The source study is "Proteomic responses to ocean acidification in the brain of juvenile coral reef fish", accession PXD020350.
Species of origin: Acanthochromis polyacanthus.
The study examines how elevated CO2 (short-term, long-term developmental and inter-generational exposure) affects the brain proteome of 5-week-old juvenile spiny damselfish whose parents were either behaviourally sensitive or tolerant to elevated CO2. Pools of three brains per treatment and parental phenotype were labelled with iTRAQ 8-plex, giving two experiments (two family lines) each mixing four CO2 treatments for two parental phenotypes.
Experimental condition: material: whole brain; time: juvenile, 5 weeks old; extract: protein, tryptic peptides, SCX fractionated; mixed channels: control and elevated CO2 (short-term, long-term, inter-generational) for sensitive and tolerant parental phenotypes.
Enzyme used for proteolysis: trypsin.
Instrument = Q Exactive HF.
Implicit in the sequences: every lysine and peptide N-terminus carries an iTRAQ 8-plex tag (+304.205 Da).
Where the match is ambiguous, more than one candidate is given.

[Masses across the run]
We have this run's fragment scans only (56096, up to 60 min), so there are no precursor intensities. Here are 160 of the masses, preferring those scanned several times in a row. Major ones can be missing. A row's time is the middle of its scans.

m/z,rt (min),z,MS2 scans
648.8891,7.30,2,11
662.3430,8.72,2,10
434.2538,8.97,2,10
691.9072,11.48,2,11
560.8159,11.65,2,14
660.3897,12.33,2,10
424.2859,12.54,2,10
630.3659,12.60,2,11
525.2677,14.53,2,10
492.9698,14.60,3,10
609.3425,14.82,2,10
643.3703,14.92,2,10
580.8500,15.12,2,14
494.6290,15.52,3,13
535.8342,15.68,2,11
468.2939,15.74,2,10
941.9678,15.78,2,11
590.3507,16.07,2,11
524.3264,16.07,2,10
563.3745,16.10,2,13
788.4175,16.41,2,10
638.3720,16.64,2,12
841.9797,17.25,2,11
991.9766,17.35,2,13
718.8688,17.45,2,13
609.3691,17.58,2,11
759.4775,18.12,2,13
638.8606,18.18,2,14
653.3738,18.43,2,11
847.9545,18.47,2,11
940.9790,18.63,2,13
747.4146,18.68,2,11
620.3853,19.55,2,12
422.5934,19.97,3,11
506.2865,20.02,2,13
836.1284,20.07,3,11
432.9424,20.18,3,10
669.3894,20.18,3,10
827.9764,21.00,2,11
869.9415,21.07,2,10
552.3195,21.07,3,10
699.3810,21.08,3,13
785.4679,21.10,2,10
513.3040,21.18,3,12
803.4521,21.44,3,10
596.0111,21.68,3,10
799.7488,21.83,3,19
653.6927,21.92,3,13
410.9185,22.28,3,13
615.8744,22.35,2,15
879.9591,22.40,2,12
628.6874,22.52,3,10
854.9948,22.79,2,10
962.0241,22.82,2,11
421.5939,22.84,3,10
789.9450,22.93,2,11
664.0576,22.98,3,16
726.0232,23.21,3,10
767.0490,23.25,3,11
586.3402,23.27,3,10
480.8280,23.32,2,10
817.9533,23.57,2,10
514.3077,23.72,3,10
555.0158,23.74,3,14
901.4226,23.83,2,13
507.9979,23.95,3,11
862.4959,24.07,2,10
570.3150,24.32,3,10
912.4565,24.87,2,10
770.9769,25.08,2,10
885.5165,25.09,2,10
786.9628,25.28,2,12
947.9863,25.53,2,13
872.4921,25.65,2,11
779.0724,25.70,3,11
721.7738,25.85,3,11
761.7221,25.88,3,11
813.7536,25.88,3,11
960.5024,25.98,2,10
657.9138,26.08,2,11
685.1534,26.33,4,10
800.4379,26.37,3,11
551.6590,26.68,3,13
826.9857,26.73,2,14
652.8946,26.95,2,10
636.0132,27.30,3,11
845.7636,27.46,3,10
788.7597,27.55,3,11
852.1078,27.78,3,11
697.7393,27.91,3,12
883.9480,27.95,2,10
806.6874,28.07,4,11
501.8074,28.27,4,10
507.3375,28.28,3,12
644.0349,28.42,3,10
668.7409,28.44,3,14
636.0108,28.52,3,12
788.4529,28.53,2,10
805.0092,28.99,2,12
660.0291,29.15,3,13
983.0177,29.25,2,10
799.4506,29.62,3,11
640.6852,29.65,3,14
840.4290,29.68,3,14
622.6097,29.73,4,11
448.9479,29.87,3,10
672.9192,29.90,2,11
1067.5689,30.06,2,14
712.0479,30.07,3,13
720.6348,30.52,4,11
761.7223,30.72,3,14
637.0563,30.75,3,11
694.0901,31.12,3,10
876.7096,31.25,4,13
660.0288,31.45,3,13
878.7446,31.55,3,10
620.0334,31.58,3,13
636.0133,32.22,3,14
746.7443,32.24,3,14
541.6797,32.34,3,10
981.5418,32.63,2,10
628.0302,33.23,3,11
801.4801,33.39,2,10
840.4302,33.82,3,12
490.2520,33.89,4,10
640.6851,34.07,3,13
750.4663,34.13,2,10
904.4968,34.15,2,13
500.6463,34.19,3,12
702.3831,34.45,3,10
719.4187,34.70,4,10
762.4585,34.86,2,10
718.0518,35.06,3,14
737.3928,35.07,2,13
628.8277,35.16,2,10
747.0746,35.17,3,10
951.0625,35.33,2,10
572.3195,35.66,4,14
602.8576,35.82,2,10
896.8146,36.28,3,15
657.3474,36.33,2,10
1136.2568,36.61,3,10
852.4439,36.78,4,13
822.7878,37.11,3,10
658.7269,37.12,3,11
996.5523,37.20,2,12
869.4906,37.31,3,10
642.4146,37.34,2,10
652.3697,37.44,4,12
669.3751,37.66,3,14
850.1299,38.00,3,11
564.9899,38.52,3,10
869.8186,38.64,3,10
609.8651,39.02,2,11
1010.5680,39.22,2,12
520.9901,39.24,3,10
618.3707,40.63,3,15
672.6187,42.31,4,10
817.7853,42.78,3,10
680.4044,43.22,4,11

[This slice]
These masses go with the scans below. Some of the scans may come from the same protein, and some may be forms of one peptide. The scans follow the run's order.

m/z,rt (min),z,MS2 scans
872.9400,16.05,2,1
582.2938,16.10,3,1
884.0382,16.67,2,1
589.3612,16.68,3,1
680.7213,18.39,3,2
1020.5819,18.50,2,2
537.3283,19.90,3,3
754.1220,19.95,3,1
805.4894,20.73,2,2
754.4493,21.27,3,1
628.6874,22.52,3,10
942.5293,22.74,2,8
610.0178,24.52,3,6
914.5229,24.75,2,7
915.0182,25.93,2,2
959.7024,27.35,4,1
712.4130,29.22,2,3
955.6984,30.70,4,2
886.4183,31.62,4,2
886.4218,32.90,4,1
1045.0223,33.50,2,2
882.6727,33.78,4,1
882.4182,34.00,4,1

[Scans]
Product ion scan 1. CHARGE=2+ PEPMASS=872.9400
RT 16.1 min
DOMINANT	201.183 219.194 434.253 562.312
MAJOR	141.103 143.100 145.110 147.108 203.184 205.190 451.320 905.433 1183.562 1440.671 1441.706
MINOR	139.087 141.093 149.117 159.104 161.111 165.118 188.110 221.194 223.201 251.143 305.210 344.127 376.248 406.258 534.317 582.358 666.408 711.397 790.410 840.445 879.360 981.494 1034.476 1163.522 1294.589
Top hit: EQPMDEEMK
Confidence in the match: 99%
Source protein: Sodium/potassium-transporting ATPase subunit alpha (A0A3Q1G984)
Assigned peaks:
m/z 562.312: b2
m/z 434.253: b1
m/z 451.320: y1
m/z 1183.562: y7
m/z 905.433: b5
m/z 305.210: tag ion
m/z 840.445: y4
m/z 582.358: y2
m/z 1294.589: y8-NH3
m/z 534.317: a2
m/z 1163.522: b7
m/z 344.127: int. PMD
m/z 406.258: a1
m/z 1034.476: b6
m/z 711.397: y3
m/z 790.410: b4

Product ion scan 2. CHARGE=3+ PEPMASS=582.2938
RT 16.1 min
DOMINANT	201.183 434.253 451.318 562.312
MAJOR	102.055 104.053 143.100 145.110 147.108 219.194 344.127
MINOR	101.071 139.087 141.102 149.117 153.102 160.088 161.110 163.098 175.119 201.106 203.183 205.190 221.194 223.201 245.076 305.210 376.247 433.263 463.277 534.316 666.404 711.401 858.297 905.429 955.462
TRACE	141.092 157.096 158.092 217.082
The same neutral mass as scan 1, at another charge and at about the same time. The peaks in common include scan 1's b1, b2, b5, y1 and y3.
Top hit: EQPMDEEMK
Confidence in the match: 99%
Source protein: Sodium/potassium-transporting ATPase subunit alpha (A0A3Q1G984)
Assigned peaks:
m/z 562.312: b2
m/z 451.318: y1
m/z 434.253: b1
m/z 344.127: int. PMD
m/z 104.053: imm. M
m/z 102.055: imm. E
m/z 305.210: tag ion
m/z 101.071: imm. Q
m/z 534.316: a2
m/z 905.429: b5
m/z 711.401: y3
m/z 955.462: y5

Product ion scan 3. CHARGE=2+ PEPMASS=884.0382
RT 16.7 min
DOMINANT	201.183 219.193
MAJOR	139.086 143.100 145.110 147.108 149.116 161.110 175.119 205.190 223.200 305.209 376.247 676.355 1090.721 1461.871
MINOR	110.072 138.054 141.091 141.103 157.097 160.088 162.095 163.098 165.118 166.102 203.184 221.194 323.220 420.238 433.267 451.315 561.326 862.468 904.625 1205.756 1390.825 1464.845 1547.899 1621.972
Top hit: AGQDSVAILKR via the M+1 peak
Confidence in the match: 99%
Source protein: Sodium/potassium-transporting ATPase subunit alpha (A0A3Q1G984)
Assigned peaks:
m/z 376.247: b1
m/z 175.119: y1
m/z 305.209: tag ion
m/z 1090.721: y7
m/z 676.355: b4
m/z 1390.825: y10
m/z 433.267: b2
m/z 904.625: y5
m/z 561.326: b3
m/z 1205.756: y8
m/z 862.468: b6

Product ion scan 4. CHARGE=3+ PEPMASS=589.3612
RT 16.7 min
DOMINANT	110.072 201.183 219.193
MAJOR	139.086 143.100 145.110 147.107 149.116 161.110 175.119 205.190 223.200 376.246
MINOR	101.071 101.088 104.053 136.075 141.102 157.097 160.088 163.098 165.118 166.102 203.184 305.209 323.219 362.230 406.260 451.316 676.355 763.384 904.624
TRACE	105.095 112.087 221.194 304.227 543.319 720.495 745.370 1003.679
Top hit: AGQDSVAILKR
Confidence in the match: 90%
Source protein: Sodium/potassium-transporting ATPase subunit alpha (A0A3Q1G984)
Assigned peaks:
m/z 175.119: y1
m/z 376.246: b1
m/z 305.209: tag ion
m/z 904.624: y5
m/z 676.355: b4
m/z 763.384: b5
m/z 101.071: imm. Q
m/z 720.495: y3
m/z 543.319: b3-H2O
m/z 745.370: b5-H2O
m/z 112.087: imm. R-NH3
m/z 1003.679: y6

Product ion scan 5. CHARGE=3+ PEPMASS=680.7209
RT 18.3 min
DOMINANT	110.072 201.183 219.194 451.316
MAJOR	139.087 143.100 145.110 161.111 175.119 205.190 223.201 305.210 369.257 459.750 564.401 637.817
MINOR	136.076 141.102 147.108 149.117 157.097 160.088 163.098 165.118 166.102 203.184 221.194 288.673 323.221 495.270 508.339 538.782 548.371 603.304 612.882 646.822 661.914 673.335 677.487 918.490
Top hit: RDVAGDASESALLK
Confidence in the match: 99%
Source protein: Sodium/potassium-transporting ATPase subunit alpha (A0A3Q1G984)
Assigned peaks:
m/z 451.316: y1
m/z 564.401: y2
m/z 459.750: b6^2
m/z 305.210: tag ion
m/z 637.817: b10-H2O^2
m/z 646.822: b10^2
m/z 673.335: b11-H2O^2
m/z 603.304: b9^2
m/z 495.270: b7^2
m/z 677.487: y3
m/z 538.782: b8^2
m/z 918.490: b6
m/z 288.673: b2^2

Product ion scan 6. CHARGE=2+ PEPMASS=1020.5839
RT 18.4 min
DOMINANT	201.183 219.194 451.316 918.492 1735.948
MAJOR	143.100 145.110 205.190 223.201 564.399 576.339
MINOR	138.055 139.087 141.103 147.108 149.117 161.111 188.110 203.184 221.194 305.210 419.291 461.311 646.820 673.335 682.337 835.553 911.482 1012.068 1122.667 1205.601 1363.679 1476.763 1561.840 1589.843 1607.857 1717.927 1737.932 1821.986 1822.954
Same neutral mass as scan 5, in a different charge state and at about the same time. Shared peaks include that scan's b6, b10^2, y1 and y2.
Top hit: RDVAGDASESALLK
Confidence in the match: 99%
Source protein: Sodium/potassium-transporting ATPase subunit alpha (A0A3Q1G984)
Assigned peaks:
m/z 451.316: y1
m/z 918.492: b6
m/z 564.399: y2
m/z 576.339: b2
m/z 305.210: tag ion
m/z 1122.667: y8
m/z 1589.843: b13
m/z 461.311: b1
m/z 1561.840: y13-H2O
m/z 673.335: b11-H2O^2
m/z 1205.601: b9
m/z 682.337: b11^2
m/z 1476.763: b12
m/z 1363.679: b11
m/z 1012.068: precursor-NH3^2
m/z 835.553: y5
m/z 646.820: b10^2

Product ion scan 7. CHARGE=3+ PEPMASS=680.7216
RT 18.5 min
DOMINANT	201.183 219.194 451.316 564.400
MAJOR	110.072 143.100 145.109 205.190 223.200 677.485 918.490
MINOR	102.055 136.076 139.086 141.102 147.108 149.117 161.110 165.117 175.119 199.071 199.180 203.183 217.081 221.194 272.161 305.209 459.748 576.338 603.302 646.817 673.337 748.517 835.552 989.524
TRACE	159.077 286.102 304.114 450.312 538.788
The same precursor as scan 5 and at about the same time. Recurring here: that scan's b6, b6^2, b8^2, b9^2, b10^2, y1, y2 and y3.
Top hit: RDVAGDASESALLK
Confidence in the match: 99%
Source protein: Sodium/potassium-transporting ATPase subunit alpha (A0A3Q1G984)
Assigned peaks:
m/z 451.316: y1
m/z 564.400: y2
m/z 677.485: y3
m/z 918.490: b6
m/z 835.552: y5
m/z 748.517: y4
m/z 305.209: tag ion
m/z 199.071: int. SE-H2O
m/z 459.748: b6^2
m/z 102.055: imm. E
m/z 673.337: b11-H2O^2
m/z 576.338: b2
m/z 989.524: b7
m/z 603.302: b9^2
m/z 646.817: b10^2
m/z 217.081: int. SE
m/z 272.161: int. SAL
m/z 304.114: int. SES
m/z 286.102: int. SES-H2O
m/z 159.077: int. AS
m/z 538.788: b8^2

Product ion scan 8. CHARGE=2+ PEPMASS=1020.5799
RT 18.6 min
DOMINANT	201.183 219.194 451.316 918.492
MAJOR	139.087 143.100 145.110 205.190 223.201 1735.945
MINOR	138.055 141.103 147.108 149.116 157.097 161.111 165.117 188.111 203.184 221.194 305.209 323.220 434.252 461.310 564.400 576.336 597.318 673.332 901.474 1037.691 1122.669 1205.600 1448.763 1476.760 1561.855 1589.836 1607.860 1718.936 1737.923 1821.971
The same neutral mass as scan 7, at another charge and at about the same time. Shared peaks include scan 7's b2, b6, y1 and y2.
Top hit: RDVAGDASESALLK
Confidence in the match: 90%
Source protein: Sodium/potassium-transporting ATPase subunit alpha (A0A3Q1G984)
Assigned peaks:
m/z 451.316: y1
m/z 918.492: b6
m/z 305.209: tag ion
m/z 564.400: y2
m/z 1122.669: y8
m/z 576.336: b2
m/z 1589.836: b13
m/z 461.310: b1
m/z 1205.600: b9
m/z 1448.763: a12
m/z 1476.760: b12
m/z 901.474: b6-NH3
m/z 673.332: b11-H2O^2

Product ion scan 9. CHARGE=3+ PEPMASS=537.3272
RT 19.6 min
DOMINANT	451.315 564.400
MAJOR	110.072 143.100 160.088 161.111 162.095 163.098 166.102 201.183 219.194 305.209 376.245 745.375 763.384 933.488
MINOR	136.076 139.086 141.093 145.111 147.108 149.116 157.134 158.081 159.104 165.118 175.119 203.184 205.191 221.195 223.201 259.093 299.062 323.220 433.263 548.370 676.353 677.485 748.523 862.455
Against scan 4, the neutral mass is about 156.10 Da lighter. The peaks in common include scan 4's b1, b4 and b5. Shifted by that mass: scan 4's y3 to 564.400 (y2 here), y5 to 748.523 (y4 here).
Top hit: AGQDSVAILK
Confidence in the match: 99%
Source protein: Sodium/potassium-transporting ATPase subunit alpha (A0A3Q1G984)
Assigned peaks:
m/z 451.315: y1
m/z 564.400: y2
m/z 305.209: tag ion
m/z 933.488: b7
m/z 376.245: b1
m/z 763.384: b5
m/z 745.375: b5-H2O
m/z 676.353: b4
m/z 862.455: b6
m/z 677.485: y3
m/z 433.263: b2
m/z 748.523: y4

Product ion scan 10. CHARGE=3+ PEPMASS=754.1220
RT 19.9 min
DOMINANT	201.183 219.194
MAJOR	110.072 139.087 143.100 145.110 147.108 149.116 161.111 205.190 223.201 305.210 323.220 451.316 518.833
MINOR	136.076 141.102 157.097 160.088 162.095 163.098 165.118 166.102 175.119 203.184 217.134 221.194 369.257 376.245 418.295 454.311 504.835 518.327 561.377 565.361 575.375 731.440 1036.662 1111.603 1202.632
Top hit: KVAEIPFNSTNK
Confidence in the match: 99%
Source protein: Sodium/potassium-transporting ATPase subunit alpha (A0A3Q1G984)
Assigned peaks:
m/z 518.833: b4^2
m/z 451.316: y1
m/z 305.210: tag ion
m/z 575.375: b5^2
m/z 369.257: b1^2
m/z 1111.603: y7
m/z 1036.662: b4
m/z 454.311: b3^2
m/z 565.361: y2

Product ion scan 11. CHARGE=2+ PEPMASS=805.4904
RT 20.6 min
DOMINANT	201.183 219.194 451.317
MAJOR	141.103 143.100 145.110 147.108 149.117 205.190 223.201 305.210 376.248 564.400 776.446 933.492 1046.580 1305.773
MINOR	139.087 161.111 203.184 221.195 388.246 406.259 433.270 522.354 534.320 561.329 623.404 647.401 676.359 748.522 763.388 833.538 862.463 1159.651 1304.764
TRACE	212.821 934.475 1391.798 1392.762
The same neutral mass as scan 9, at another charge. The peaks in common include that scan's b2, b4, b5, b6, b7, y1, y2 and y4.
Top hit: AGQDSVAILK
Confidence in the match: 99%
Source protein: Sodium/potassium-transporting ATPase subunit alpha (A0A3Q1G984)
Assigned peaks:
m/z 451.317: y1
m/z 376.248: b1
m/z 933.492: b7
m/z 1046.580: b8
m/z 305.210: tag ion
m/z 564.400: y2
m/z 676.359: b4
m/z 862.463: b6
m/z 433.270: b2
m/z 763.388: b5
m/z 1159.651: b9
m/z 561.329: b3
m/z 748.522: y4
Looks chimeric with: TQLEPLTAK [z=2] - y2 522.354, b2 534.320, y3 623.404, b3 647.401, b4 776.446, y5 833.538

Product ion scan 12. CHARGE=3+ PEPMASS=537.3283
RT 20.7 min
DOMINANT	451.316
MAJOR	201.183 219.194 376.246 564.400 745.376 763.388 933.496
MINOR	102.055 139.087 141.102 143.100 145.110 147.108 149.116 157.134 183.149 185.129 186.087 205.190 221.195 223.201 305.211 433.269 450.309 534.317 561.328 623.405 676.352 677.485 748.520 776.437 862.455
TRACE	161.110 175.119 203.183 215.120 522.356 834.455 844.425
The same neutral mass as scan 11, in a different charge state and at about the same time. Shared peaks include that scan's b3, b4, b5, b6, b7, y1, y2 and y4.
Top hit: AGQDSVAILK
Confidence in the match: 99%
Source protein: Sodium/potassium-transporting ATPase subunit alpha (A0A3Q1G984)
Assigned peaks:
m/z 451.316: y1
m/z 564.400: y2
m/z 933.496: b7
m/z 763.388: b5
m/z 745.376: b5-H2O
m/z 376.246: b1
m/z 157.134: int. AI-CO
m/z 676.352: b4
m/z 862.455: b6
m/z 305.211: tag ion
m/z 677.485: y3
m/z 748.520: y4
m/z 433.269: b2
m/z 561.328: b3
m/z 186.087: int. GQ
m/z 185.129: int. AI
m/z 834.455: a6

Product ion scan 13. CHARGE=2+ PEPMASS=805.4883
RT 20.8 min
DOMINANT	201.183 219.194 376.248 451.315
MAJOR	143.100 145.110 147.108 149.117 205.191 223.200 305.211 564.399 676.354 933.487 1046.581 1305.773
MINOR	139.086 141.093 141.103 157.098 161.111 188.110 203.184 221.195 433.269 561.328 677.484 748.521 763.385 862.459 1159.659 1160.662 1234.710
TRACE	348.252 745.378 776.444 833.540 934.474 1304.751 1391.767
Same neutral mass as scan 12, in a different charge state and at about the same time. Shared peaks include scan 12's b4, b5, b6, b7, y1, y2, y3 and y4.
Top hit: AGQDSVAILK
Confidence in the match: 99%
Source protein: Sodium/potassium-transporting ATPase subunit alpha (A0A3Q1G984)
Assigned peaks:
m/z 376.248: b1
m/z 451.315: y1
m/z 933.487: b7
m/z 564.399: y2
m/z 676.354: b4
m/z 305.211: tag ion
m/z 1046.581: b8
m/z 748.521: y4
m/z 862.459: b6
m/z 561.328: b3
m/z 433.269: b2
m/z 1160.662: b9 isotope
m/z 763.385: b5
m/z 677.484: y3
m/z 1159.659: b9
m/z 348.252: a1
m/z 745.378: b5-H2O

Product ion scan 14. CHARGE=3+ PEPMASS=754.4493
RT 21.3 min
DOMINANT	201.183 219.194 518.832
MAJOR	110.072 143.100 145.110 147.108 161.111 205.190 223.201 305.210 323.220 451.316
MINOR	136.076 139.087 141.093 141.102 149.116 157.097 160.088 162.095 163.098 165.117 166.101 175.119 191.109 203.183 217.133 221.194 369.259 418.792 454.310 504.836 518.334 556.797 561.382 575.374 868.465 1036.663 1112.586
Against scan 10, the neutral mass is about 0.98 Da heavier. Recurring here: that scan's b1^2, b3^2, b4, b4^2, b5^2 and y1. Shifted by that mass: that scan's y7 to 1112.586.
Top hit: KVAEIPFN(+0.98)STNK
Confidence in the match: 55%
Other contenders: KVAEIPFNSTN(+0.98)K, probability 40%
Source protein: Sodium/potassium-transporting ATPase subunit alpha (A0A3Q1G984)
Assigned peaks, taking the likeliest candidate:
m/z 518.832: b4^2
m/z 451.316: y1
m/z 305.210: tag ion
m/z 575.374: b5^2
m/z 369.259: b1^2
m/z 1112.586: y7
m/z 868.465: y5
m/z 1036.663: b4
m/z 454.310: b3^2
m/z 418.792: b2^2
m/z 556.797: y7^2

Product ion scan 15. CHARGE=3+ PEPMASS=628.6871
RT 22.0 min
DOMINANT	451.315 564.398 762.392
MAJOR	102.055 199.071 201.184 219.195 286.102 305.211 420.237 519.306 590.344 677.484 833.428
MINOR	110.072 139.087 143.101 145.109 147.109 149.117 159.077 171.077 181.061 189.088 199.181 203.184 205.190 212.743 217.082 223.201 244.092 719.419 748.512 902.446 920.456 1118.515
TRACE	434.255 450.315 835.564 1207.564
Against scan 5, this peptide measures about 156.10 Da lighter. The peaks in common include scan 5's y1, y2 and y3. Moved by the same mass: scan 5's b6 to 762.392 (b5 here).
Top hit: DVAGDASESALLK
Confidence in the match: 99%
Source protein: Sodium/potassium-transporting ATPase subunit alpha (A0A3Q1G984)
Assigned peaks:
m/z 451.315: y1
m/z 564.398: y2
m/z 762.392: b5
m/z 833.428: b6
m/z 199.071: int. SE-H2O
m/z 677.484: y3
m/z 519.306: b2
m/z 102.055: imm. E
m/z 590.344: b3
m/z 420.237: b1
m/z 305.211: tag ion
m/z 902.446: b7-H2O
m/z 159.077: int. AS
m/z 1118.515: b9-H2O
m/z 920.456: b7
m/z 217.082: int. SE
m/z 748.512: y4
m/z 244.092: int. AGD
m/z 189.088: int. SE-CO
m/z 835.564: y5
m/z 1207.564: b10

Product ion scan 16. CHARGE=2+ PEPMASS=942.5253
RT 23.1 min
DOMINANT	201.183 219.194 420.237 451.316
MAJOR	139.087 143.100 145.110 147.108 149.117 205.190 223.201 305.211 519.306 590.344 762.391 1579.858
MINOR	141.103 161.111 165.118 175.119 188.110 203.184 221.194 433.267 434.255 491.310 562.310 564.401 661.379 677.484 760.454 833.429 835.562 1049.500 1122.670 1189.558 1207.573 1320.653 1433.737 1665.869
The same neutral mass as scan 15, at another charge. Shared peaks include that scan's b3, b5, b6, b10, y1, y2, y3 and y5.
Top hit: DVAGDASESALLK
Confidence in the match: 99%
Source protein: Sodium/potassium-transporting ATPase subunit alpha (A0A3Q1G984)
Assigned peaks:
m/z 420.237: b1
m/z 451.316: y1
m/z 762.391: b5
m/z 519.306: b2
m/z 305.211: tag ion
m/z 590.344: b3
m/z 564.401: y2
m/z 833.429: b6
m/z 1320.653: b11
m/z 1207.573: b10
m/z 1433.737: b12
m/z 1122.670: y8
m/z 1049.500: b8
m/z 677.484: y3
m/z 491.310: a2
m/z 835.562: y5
m/z 1189.558: b10-H2O

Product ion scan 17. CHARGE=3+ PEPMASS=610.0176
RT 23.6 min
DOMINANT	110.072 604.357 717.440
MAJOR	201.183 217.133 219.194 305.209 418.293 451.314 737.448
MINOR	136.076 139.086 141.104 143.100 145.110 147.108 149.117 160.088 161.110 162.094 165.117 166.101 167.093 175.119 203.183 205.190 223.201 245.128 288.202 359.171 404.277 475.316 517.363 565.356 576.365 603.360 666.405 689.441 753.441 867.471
Relative to scan 10, this peptide measures about 432.31 Da lighter. Shared peaks include that scan's y1 and y2. Moved by the same mass: scan 10's b4 to 604.357 (b3 here).
Top hit: VAEIPFNSTNK
Confidence in the match: 99%
Source protein: Sodium/potassium-transporting ATPase subunit alpha (A0A3Q1G984)
Assigned peaks:
m/z 604.357: b3
m/z 717.440: b4
m/z 451.314: y1
m/z 305.209: tag ion
m/z 404.277: b1
m/z 565.356: y2
m/z 475.316: b2
m/z 359.171: int. PFN
m/z 666.405: y3
m/z 753.441: y4
m/z 689.441: a4
m/z 576.365: a3
m/z 867.471: y5

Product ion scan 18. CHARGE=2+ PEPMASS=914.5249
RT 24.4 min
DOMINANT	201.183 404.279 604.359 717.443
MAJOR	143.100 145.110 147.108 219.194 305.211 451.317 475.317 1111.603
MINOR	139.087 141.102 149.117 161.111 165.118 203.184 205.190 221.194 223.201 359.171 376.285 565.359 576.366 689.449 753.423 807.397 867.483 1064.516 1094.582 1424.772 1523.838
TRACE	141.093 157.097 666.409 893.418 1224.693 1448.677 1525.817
The same neutral mass as scan 17, in a different charge state. Recurring here: scan 17's b1, b2, b3, b4, y1, y2, y3 and y5.
Top hit: VAEIPFNSTNK
Confidence in the match: 99%
Source protein: Sodium/potassium-transporting ATPase subunit alpha (A0A3Q1G984)
Assigned peaks:
m/z 604.359: b3
m/z 404.279: b1
m/z 717.443: b4
m/z 1111.603: y7
m/z 305.211: tag ion
m/z 475.317: b2
m/z 451.317: y1
m/z 376.285: a1
m/z 689.449: a4
m/z 576.366: a3
m/z 1424.772: y10
m/z 565.359: y2
m/z 867.483: y5
m/z 359.171: int. PFN
m/z 1094.582: y7-NH3
m/z 666.409: y3
m/z 1224.693: y8

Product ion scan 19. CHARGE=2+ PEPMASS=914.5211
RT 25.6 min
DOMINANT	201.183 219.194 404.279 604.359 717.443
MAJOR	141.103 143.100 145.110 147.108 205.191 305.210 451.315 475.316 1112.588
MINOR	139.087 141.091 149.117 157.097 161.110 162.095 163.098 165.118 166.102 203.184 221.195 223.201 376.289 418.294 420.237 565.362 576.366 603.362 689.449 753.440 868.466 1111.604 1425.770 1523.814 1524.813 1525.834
The same neutral mass as scan 17, in a different charge state, but 2 min later. Recurring here: scan 17's b1, b2, b3, b4, y1, y2 and y4.
Top hit: VAEIPFNSTNK
Confidence in the match: 99%
Source protein: Sodium/potassium-transporting ATPase subunit alpha (A0A3Q1G984)
Assigned peaks:
m/z 604.359: b3
m/z 404.279: b1
m/z 717.443: b4
m/z 451.315: y1
m/z 305.210: tag ion
m/z 475.316: b2
m/z 753.440: y4
m/z 1111.604: y7
m/z 576.366: a3
m/z 376.289: a1
m/z 689.449: a4
m/z 565.362: y2

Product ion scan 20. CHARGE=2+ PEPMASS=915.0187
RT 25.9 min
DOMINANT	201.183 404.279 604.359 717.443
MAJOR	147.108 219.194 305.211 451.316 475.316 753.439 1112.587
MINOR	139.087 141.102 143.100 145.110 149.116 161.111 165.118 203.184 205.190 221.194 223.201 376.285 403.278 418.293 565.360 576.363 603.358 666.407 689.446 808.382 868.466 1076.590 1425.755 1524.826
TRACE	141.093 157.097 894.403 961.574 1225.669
Against scan 18, the neutral mass is about 0.99 Da heavier. Shared peaks include that scan's b1, b2, b3, b4, y1, y2 and y3. Moved by the same mass: scan 18's y5 to 868.466, y7 to 1112.587, y8 to 1225.669, y10 to 1425.755.
Top hit: VAEIPFN(+0.98)STNK
Confidence in the match: 99%
Source protein: Sodium/potassium-transporting ATPase subunit alpha (A0A3Q1G984)
Assigned peaks:
m/z 604.359: b3
m/z 404.279: b1
m/z 717.443: b4
m/z 1112.587: y7
m/z 753.439: y4
m/z 475.316: b2
m/z 305.211: tag ion
m/z 451.316: y1
m/z 868.466: y5
m/z 376.285: a1
m/z 689.446: a4
m/z 576.363: a3
m/z 1076.590: b7
m/z 1425.755: y10
m/z 565.360: y2
m/z 666.407: y3
m/z 1225.669: y8

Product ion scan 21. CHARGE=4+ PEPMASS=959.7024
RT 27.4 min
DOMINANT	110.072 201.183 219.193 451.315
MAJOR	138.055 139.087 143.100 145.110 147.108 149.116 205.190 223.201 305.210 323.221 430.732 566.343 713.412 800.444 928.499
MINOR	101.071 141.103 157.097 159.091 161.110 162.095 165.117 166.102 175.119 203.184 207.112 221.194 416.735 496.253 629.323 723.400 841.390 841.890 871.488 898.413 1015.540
Top hit: M(+15.99)TVAHMWFDNQIHEADTTEDQSGASFDK
Confidence in the match: 90%
Source protein: Sodium/potassium-transporting ATPase subunit alpha (A0A3Q1G984)
Assigned peaks:
m/z 451.315: y1
m/z 110.072: imm. H
m/z 800.444: y4
m/z 566.343: y2
m/z 430.732: b5^2
m/z 305.210: tag ion
m/z 713.412: y3
m/z 928.499: y6
m/z 723.400: b4
m/z 1015.540: y7
m/z 496.253: b6^2
m/z 841.890: b11^2 isotope
m/z 101.071: imm. Q
m/z 841.390: b11^2
m/z 159.091: imm. W
m/z 871.488: y5

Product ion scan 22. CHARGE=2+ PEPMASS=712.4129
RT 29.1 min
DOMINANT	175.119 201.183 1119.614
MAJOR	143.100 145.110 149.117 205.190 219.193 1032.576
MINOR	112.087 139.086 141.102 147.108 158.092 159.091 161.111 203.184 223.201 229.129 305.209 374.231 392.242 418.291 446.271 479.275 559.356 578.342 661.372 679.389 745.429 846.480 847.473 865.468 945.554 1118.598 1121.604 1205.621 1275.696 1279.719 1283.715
Top hit: SSVTWLSLAR
Confidence in the match: 99%
Source protein: Sodium/potassium-transporting ATPase subunit alpha (A0A3Q1G984)
Assigned peaks:
m/z 175.119: y1
m/z 1032.576: y9
m/z 159.091: imm. W
m/z 392.242: b1
m/z 679.389: b4
m/z 305.209: tag ion
m/z 846.480: y7
m/z 158.092: y1-NH3
m/z 578.342: b3
m/z 229.129: y2-NH3
m/z 865.468: b5
m/z 479.275: b2
m/z 112.087: imm. R-NH3
m/z 661.372: b4-H2O
m/z 559.356: y5
m/z 745.429: y6
m/z 446.271: y4
m/z 945.554: y8

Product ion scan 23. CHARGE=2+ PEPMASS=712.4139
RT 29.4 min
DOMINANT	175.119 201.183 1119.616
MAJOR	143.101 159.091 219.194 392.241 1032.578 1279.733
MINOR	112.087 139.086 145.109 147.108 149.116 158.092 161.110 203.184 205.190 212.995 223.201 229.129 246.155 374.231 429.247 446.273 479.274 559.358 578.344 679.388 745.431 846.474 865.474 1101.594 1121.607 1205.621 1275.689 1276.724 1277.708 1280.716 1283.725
Same precursor as scan 22 and at about the same time. The peaks in common include that scan's b4, b5, y1, y4, y5, y6, y7 and y9.
Top hit: SSVTWLSLAR
Confidence in the match: 99%
Source protein: Sodium/potassium-transporting ATPase subunit alpha (A0A3Q1G984)
Assigned peaks:
m/z 175.119: y1
m/z 1032.578: y9
m/z 392.241: b1
m/z 159.091: imm. W
m/z 679.388: b4
m/z 246.155: y2
m/z 846.474: y7
m/z 158.092: y1-NH3
m/z 865.474: b5
m/z 479.274: b2
m/z 446.273: y4
m/z 112.087: imm. R-NH3
m/z 229.129: y2-NH3
m/z 578.344: b3
m/z 745.431: y6
m/z 559.358: y5
m/z 429.247: y4-NH3

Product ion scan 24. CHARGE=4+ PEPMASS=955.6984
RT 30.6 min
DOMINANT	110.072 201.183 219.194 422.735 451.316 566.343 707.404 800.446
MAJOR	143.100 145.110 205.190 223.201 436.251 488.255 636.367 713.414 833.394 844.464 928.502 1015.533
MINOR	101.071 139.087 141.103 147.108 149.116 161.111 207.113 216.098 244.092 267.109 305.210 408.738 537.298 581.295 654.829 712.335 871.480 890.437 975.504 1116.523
Relative to scan 21, this peptide measures about 16.02 Da lighter. Shared peaks include scan 21's y1, y2, y3, y4, y5, y6 and y7. Shifted by that mass, divided by the ion's charge: scan 21's b5^2 to 422.735, b6^2 to 488.255, b11^2 to 833.394.
Top hit: MTVAHMWFDNQIHEADTTEDQSGASFDK
Confidence in the match: 99%
Source protein: Sodium/potassium-transporting ATPase subunit alpha (A0A3Q1G984)
Assigned peaks:
m/z 110.072: imm. H
m/z 451.316: y1
m/z 566.343: y2
m/z 422.735: b5^2
m/z 707.404: b4
m/z 800.446: y4
m/z 713.414: y3
m/z 928.502: y6
m/z 488.255: b6^2
m/z 1015.533: y7
m/z 844.464: b5
m/z 436.251: b1
m/z 833.394: b11^2
m/z 636.367: b3
m/z 305.210: tag ion
m/z 101.071: imm. Q
m/z 871.480: y5
m/z 216.098: int. QS
m/z 581.295: b7^2
m/z 975.504: b6
m/z 537.298: b2
m/z 244.092: int. DQ
m/z 712.335: b9^2
m/z 267.109: int. HE
m/z 654.829: b8^2

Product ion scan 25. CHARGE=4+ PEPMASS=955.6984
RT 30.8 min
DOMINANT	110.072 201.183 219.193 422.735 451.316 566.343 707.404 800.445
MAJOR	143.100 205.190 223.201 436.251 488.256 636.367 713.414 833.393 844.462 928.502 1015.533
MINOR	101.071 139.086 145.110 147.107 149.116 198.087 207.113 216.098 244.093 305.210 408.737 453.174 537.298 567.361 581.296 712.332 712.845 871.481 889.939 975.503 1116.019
Same precursor as scan 24 and at about the same time. Shared peaks include scan 24's b11^2, y1, y2, y3, y4, y5, y6 and y7.
Top hit: MTVAHMWFDNQIHEADTTEDQSGASFDK
Confidence in the match: 99%
Source protein: Sodium/potassium-transporting ATPase subunit alpha (A0A3Q1G984)
Assigned peaks:
m/z 451.316: y1
m/z 110.072: imm. H
m/z 566.343: y2
m/z 422.735: b5^2
m/z 707.404: b4
m/z 800.445: y4
m/z 713.414: y3
m/z 928.502: y6
m/z 488.256: b6^2
m/z 1015.533: y7
m/z 844.462: b5
m/z 636.367: b3
m/z 436.251: b1
m/z 833.393: b11^2
m/z 871.481: y5
m/z 305.210: tag ion
m/z 101.071: imm. Q
m/z 216.098: int. QS
m/z 975.503: b6
m/z 537.298: b2
m/z 581.296: b7^2
m/z 244.093: int. DQ
m/z 1116.019: b16^2
m/z 198.087: int. QS-H2O
m/z 889.939: b12^2
m/z 453.174: int. HEAD

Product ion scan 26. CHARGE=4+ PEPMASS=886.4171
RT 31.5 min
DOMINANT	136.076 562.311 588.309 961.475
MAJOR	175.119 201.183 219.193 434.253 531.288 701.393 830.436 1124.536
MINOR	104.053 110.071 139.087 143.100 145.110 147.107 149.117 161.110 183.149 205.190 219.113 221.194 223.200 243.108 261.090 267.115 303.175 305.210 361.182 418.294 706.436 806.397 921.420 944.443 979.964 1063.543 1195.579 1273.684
Top hit: EQPM(+15.99)DEEM(+15.99)KEAFQNAYMELGGLGER
Confidence in the match: 99%
Source protein: Sodium/potassium-transporting ATPase subunit alpha (A0A3Q1G984)
Assigned peaks:
m/z 588.309: y6
m/z 562.311: b2
m/z 136.076: imm. Y
m/z 961.475: y9
m/z 701.393: y7
m/z 830.436: y8
m/z 175.119: y1
m/z 434.253: b1
m/z 1124.536: y10
m/z 531.288: y5
m/z 361.182: y3
m/z 261.090: int. ME
m/z 305.210: tag ion
m/z 104.053: imm. M
m/z 921.420: b5
m/z 243.108: int. QN
m/z 979.964: b11^2
m/z 944.443: b10^2
m/z 1195.579: y11
m/z 219.113: int. AF
m/z 806.397: b4

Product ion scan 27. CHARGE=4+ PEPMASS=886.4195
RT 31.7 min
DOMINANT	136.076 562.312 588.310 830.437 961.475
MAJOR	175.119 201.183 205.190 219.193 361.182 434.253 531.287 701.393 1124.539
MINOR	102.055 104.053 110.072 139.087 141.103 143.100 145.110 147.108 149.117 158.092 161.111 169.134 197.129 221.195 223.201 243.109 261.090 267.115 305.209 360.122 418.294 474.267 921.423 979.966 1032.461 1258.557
The same precursor as scan 26 and at about the same time. Recurring here: that scan's y1, y3, y5, y6, y7, y8, y9 and y10.
Top hit: EQPM(+15.99)DEEM(+15.99)KEAFQNAYMELGGLGER
Confidence in the match: 99%
Source protein: Sodium/potassium-transporting ATPase subunit alpha (A0A3Q1G984)
Assigned peaks:
m/z 588.310: y6
m/z 562.312: b2
m/z 136.076: imm. Y
m/z 961.475: y9
m/z 830.437: y8
m/z 701.393: y7
m/z 175.119: y1
m/z 434.253: b1
m/z 1124.539: y10
m/z 531.287: y5
m/z 361.182: y3
m/z 305.209: tag ion
m/z 261.090: int. ME
m/z 104.053: imm. M
m/z 921.423: b5
m/z 1032.461: b6-H2O
m/z 243.109: int. QN
m/z 102.055: imm. E
m/z 979.966: b11^2
m/z 474.267: y4
m/z 158.092: y1-NH3
m/z 360.122: int. PM(+15.99)D

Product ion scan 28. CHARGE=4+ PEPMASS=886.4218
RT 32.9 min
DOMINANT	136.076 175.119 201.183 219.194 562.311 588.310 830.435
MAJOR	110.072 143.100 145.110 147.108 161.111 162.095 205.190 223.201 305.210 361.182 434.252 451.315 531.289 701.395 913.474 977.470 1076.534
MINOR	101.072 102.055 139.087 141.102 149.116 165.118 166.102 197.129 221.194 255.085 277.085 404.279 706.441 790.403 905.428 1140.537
Same precursor as scan 27. A modification may sit on another residue here, which would move the fragments between the two sites. Recurring here: that scan's b1, b2, y1, y3, y5, y6, y7 and y8.
Top hit: EQPMDEEM(+15.99)KEAFQNAYM(+15.99)ELGGLGER
Confidence in the match: 98%
Source protein: Sodium/potassium-transporting ATPase subunit alpha (A0A3Q1G984)
Assigned peaks:
m/z 588.310: y6
m/z 175.119: y1
m/z 136.076: imm. Y
m/z 830.435: y8
m/z 562.311: b2
m/z 701.395: y7
m/z 434.252: b1
m/z 913.474: y9-CH4SO
m/z 305.210: tag ion
m/z 361.182: y3
m/z 531.289: y5
m/z 1076.534: y10-CH4SO
m/z 977.470: y9
m/z 905.428: b5
m/z 1140.537: y10
m/z 102.055: imm. E
m/z 101.072: imm. Q
m/z 277.085: int. EM(+15.99)
m/z 790.403: b4

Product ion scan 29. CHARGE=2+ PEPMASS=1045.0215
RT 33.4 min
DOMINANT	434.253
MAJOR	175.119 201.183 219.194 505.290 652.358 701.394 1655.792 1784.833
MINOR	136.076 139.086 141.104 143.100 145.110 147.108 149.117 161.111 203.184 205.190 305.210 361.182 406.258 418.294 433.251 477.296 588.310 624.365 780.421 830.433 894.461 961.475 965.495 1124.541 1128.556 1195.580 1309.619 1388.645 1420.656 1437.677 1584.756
Compared with scan 26, the neutral mass is about 1453.61 Da lighter. Recurring here: that scan's y1, y3, y6, y7, y8, y9, y10 and y11.
Top hit: EAFQNAYMELGGLGER
Confidence in the match: 99%
Source protein: Sodium/potassium-transporting ATPase subunit alpha (A0A3Q1G984)
Assigned peaks:
m/z 434.253: b1
m/z 505.290: b2
m/z 175.119: y1
m/z 701.394: y7
m/z 652.358: b3
m/z 1655.792: y15
m/z 1309.619: y12
m/z 588.310: y6
m/z 1195.580: y11
m/z 1584.756: y14
m/z 1124.541: y10
m/z 624.365: a3
m/z 894.461: b5
m/z 965.495: b6
m/z 1437.677: y13
m/z 961.475: y9
m/z 780.421: b4
m/z 305.210: tag ion
m/z 830.433: y8
m/z 1128.556: b7
m/z 406.258: a1
m/z 477.296: a2
m/z 1420.656: y13-NH3
m/z 361.182: y3
m/z 136.076: imm. Y
m/z 1388.645: b9

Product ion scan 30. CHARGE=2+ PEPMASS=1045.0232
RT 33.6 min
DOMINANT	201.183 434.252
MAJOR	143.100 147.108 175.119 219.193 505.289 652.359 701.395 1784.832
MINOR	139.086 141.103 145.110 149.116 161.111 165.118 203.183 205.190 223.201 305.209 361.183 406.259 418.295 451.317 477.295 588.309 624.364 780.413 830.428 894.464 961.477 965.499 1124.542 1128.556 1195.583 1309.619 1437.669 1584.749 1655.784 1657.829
Same precursor as scan 29 and at about the same time. Recurring here: scan 29's y8, y9, y10, y11, y12, y13, y14 and y15.
Top hit: EAFQNAYMELGGLGER
Confidence in the match: 99%
Source protein: Sodium/potassium-transporting ATPase subunit alpha (A0A3Q1G984)
Assigned peaks:
m/z 434.252: b1
m/z 505.289: b2
m/z 175.119: y1
m/z 701.395: y7
m/z 652.359: b3
m/z 1655.784: y15
m/z 1309.619: y12
m/z 588.309: y6
m/z 1124.542: y10
m/z 965.499: b6
m/z 780.413: b4
m/z 1584.749: y14
m/z 1195.583: y11
m/z 894.464: b5
m/z 830.428: y8
m/z 961.477: y9
m/z 624.364: a3
m/z 1437.669: y13
m/z 1128.556: b7
m/z 406.259: a1
m/z 477.295: a2
m/z 361.183: y3

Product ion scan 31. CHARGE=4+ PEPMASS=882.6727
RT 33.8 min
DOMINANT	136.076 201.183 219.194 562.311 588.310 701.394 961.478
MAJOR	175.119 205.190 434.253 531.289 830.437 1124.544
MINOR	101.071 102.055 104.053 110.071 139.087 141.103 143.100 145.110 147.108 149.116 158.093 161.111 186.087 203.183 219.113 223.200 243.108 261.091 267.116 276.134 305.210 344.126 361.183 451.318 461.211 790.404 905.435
Top hit: EQPMDEEM(+15.99)KEAFQNAYMELGGLGER via the M+1 peak
Confidence in the match: 80%
Other contenders: EQPMDEEM(+15.99)KEAFQN(+0.98)AYMELGGLGER, probability 10%
Source protein: Sodium/potassium-transporting ATPase subunit alpha (A0A3Q1G984)
Assigned peaks, taking the likeliest candidate:
m/z 588.310: y6
m/z 136.076: imm. Y
m/z 562.311: b2
m/z 701.394: y7
m/z 961.478: y9
m/z 830.437: y8
m/z 175.119: y1
m/z 1124.544: y10
m/z 434.253: b1
m/z 531.289: y5
m/z 361.183: y3
m/z 905.435: b5
m/z 261.091: int. ME
m/z 104.053: imm. M
m/z 219.113: int. AF
m/z 243.108: int. QN
m/z 102.055: imm. E
m/z 101.071: imm. Q
m/z 790.404: b4
m/z 186.087: int. NA
m/z 158.093: y1-NH3
m/z 344.126: int. PMD
m/z 461.211: int. AFQN
m/z 276.134: int. FQ

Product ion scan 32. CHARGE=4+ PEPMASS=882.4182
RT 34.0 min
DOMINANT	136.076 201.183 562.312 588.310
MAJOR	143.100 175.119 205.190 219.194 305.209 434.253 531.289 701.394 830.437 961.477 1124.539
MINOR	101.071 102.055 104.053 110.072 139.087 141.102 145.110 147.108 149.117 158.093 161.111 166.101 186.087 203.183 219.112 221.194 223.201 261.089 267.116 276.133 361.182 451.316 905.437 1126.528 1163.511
Against scan 26, the neutral mass is about 16.00 Da lighter. Shared peaks include that scan's y1, y3, y5, y6, y7, y8, y9 and y10. Shifted by that mass: scan 26's b5 to 905.437.
Top hit: EQPMDEEM(+15.99)KEAFQNAYMELGGLGER
Confidence in the match: 90%
Source protein: Sodium/potassium-transporting ATPase subunit alpha (A0A3Q1G984)
Assigned peaks:
m/z 588.310: y6
m/z 136.076: imm. Y
m/z 562.312: b2
m/z 701.394: y7
m/z 961.477: y9
m/z 175.119: y1
m/z 830.437: y8
m/z 434.253: b1
m/z 1124.539: y10
m/z 531.289: y5
m/z 905.437: b5
m/z 361.182: y3
m/z 104.053: imm. M
m/z 261.089: int. ME
m/z 101.071: imm. Q
m/z 276.133: int. FQ
m/z 1163.511: b7
m/z 102.055: imm. E
m/z 219.112: int. AF
m/z 158.093: y1-NH3
m/z 186.087: int. NA

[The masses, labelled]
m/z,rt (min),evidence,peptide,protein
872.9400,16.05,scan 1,EQPMDEEMK,Sodium/potassium-transporting ATPase subunit alpha (A0A3Q1G984)
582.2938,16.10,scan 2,EQPMDEEMK,Sodium/potassium-transporting ATPase subunit alpha (A0A3Q1G984)
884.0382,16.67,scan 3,AGQDSVAILKR via the M+1 peak,Sodium/potassium-transporting ATPase subunit alpha (A0A3Q1G984)
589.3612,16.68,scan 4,AGQDSVAILKR,Sodium/potassium-transporting ATPase subunit alpha (A0A3Q1G984)
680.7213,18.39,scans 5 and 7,RDVAGDASESALLK,Sodium/potassium-transporting ATPase subunit alpha (A0A3Q1G984)
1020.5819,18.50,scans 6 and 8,RDVAGDASESALLK,Sodium/potassium-transporting ATPase subunit alpha (A0A3Q1G984)
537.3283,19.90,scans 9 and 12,AGQDSVAILK,Sodium/potassium-transporting ATPase subunit alpha (A0A3Q1G984)
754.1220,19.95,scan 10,KVAEIPFNSTNK,Sodium/potassium-transporting ATPase subunit alpha (A0A3Q1G984)
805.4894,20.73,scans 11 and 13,AGQDSVAILK,Sodium/potassium-transporting ATPase subunit alpha (A0A3Q1G984)
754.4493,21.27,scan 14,KVAEIPFN(+0.98)STNK (site uncertain),Sodium/potassium-transporting ATPase subunit alpha (A0A3Q1G984)
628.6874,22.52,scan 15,DVAGDASESALLK,Sodium/potassium-transporting ATPase subunit alpha (A0A3Q1G984)
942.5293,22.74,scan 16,DVAGDASESALLK,Sodium/potassium-transporting ATPase subunit alpha (A0A3Q1G984)
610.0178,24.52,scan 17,VAEIPFNSTNK,Sodium/potassium-transporting ATPase subunit alpha (A0A3Q1G984)
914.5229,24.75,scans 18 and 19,VAEIPFNSTNK,Sodium/potassium-transporting ATPase subunit alpha (A0A3Q1G984)
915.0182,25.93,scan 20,VAEIPFN(+0.98)STNK,Sodium/potassium-transporting ATPase subunit alpha (A0A3Q1G984)
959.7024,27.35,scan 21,M(+15.99)TVAHMWFDNQIHEADTTEDQSGASFDK,Sodium/potassium-transporting ATPase subunit alpha (A0A3Q1G984)
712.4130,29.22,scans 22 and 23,SSVTWLSLAR,Sodium/potassium-transporting ATPase subunit alpha (A0A3Q1G984)
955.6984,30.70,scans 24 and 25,MTVAHMWFDNQIHEADTTEDQSGASFDK,Sodium/potassium-transporting ATPase subunit alpha (A0A3Q1G984)
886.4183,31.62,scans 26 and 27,EQPM(+15.99)DEEM(+15.99)KEAFQNAYMELGGLGER,Sodium/potassium-transporting ATPase subunit alpha (A0A3Q1G984)
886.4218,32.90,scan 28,EQPMDEEM(+15.99)KEAFQNAYM(+15.99)ELGGLGER,Sodium/potassium-transporting ATPase subunit alpha (A0A3Q1G984)
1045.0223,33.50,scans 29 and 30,EAFQNAYMELGGLGER,Sodium/potassium-transporting ATPase subunit alpha (A0A3Q1G984)
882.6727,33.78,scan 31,EQPMDEEM(+15.99)KEAFQNAYMELGGLGER via the M+1 peak (uncertain),Sodium/potassium-transporting ATPase subunit alpha (A0A3Q1G984)
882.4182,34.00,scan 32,EQPMDEEM(+15.99)KEAFQNAYMELGGLGER,Sodium/potassium-transporting ATPase subunit alpha (A0A3Q1G984)

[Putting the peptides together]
- Scans 1, 2, 3, 4, 5, 6, 7, 8, 9, 10, 11, 12, 13, 14, 15, 16, 17, 18, 19, 20, 21, 22, 23, 24, 25, 26, 27, 28, 29, 30, 31 and 32: 11 peptides of Sodium/potassium-transporting ATPase subunit alpha (A0A3Q1G984). These scans cover residues 373-410, 422-445, 463-474 and 514-538 of its 1010 residues.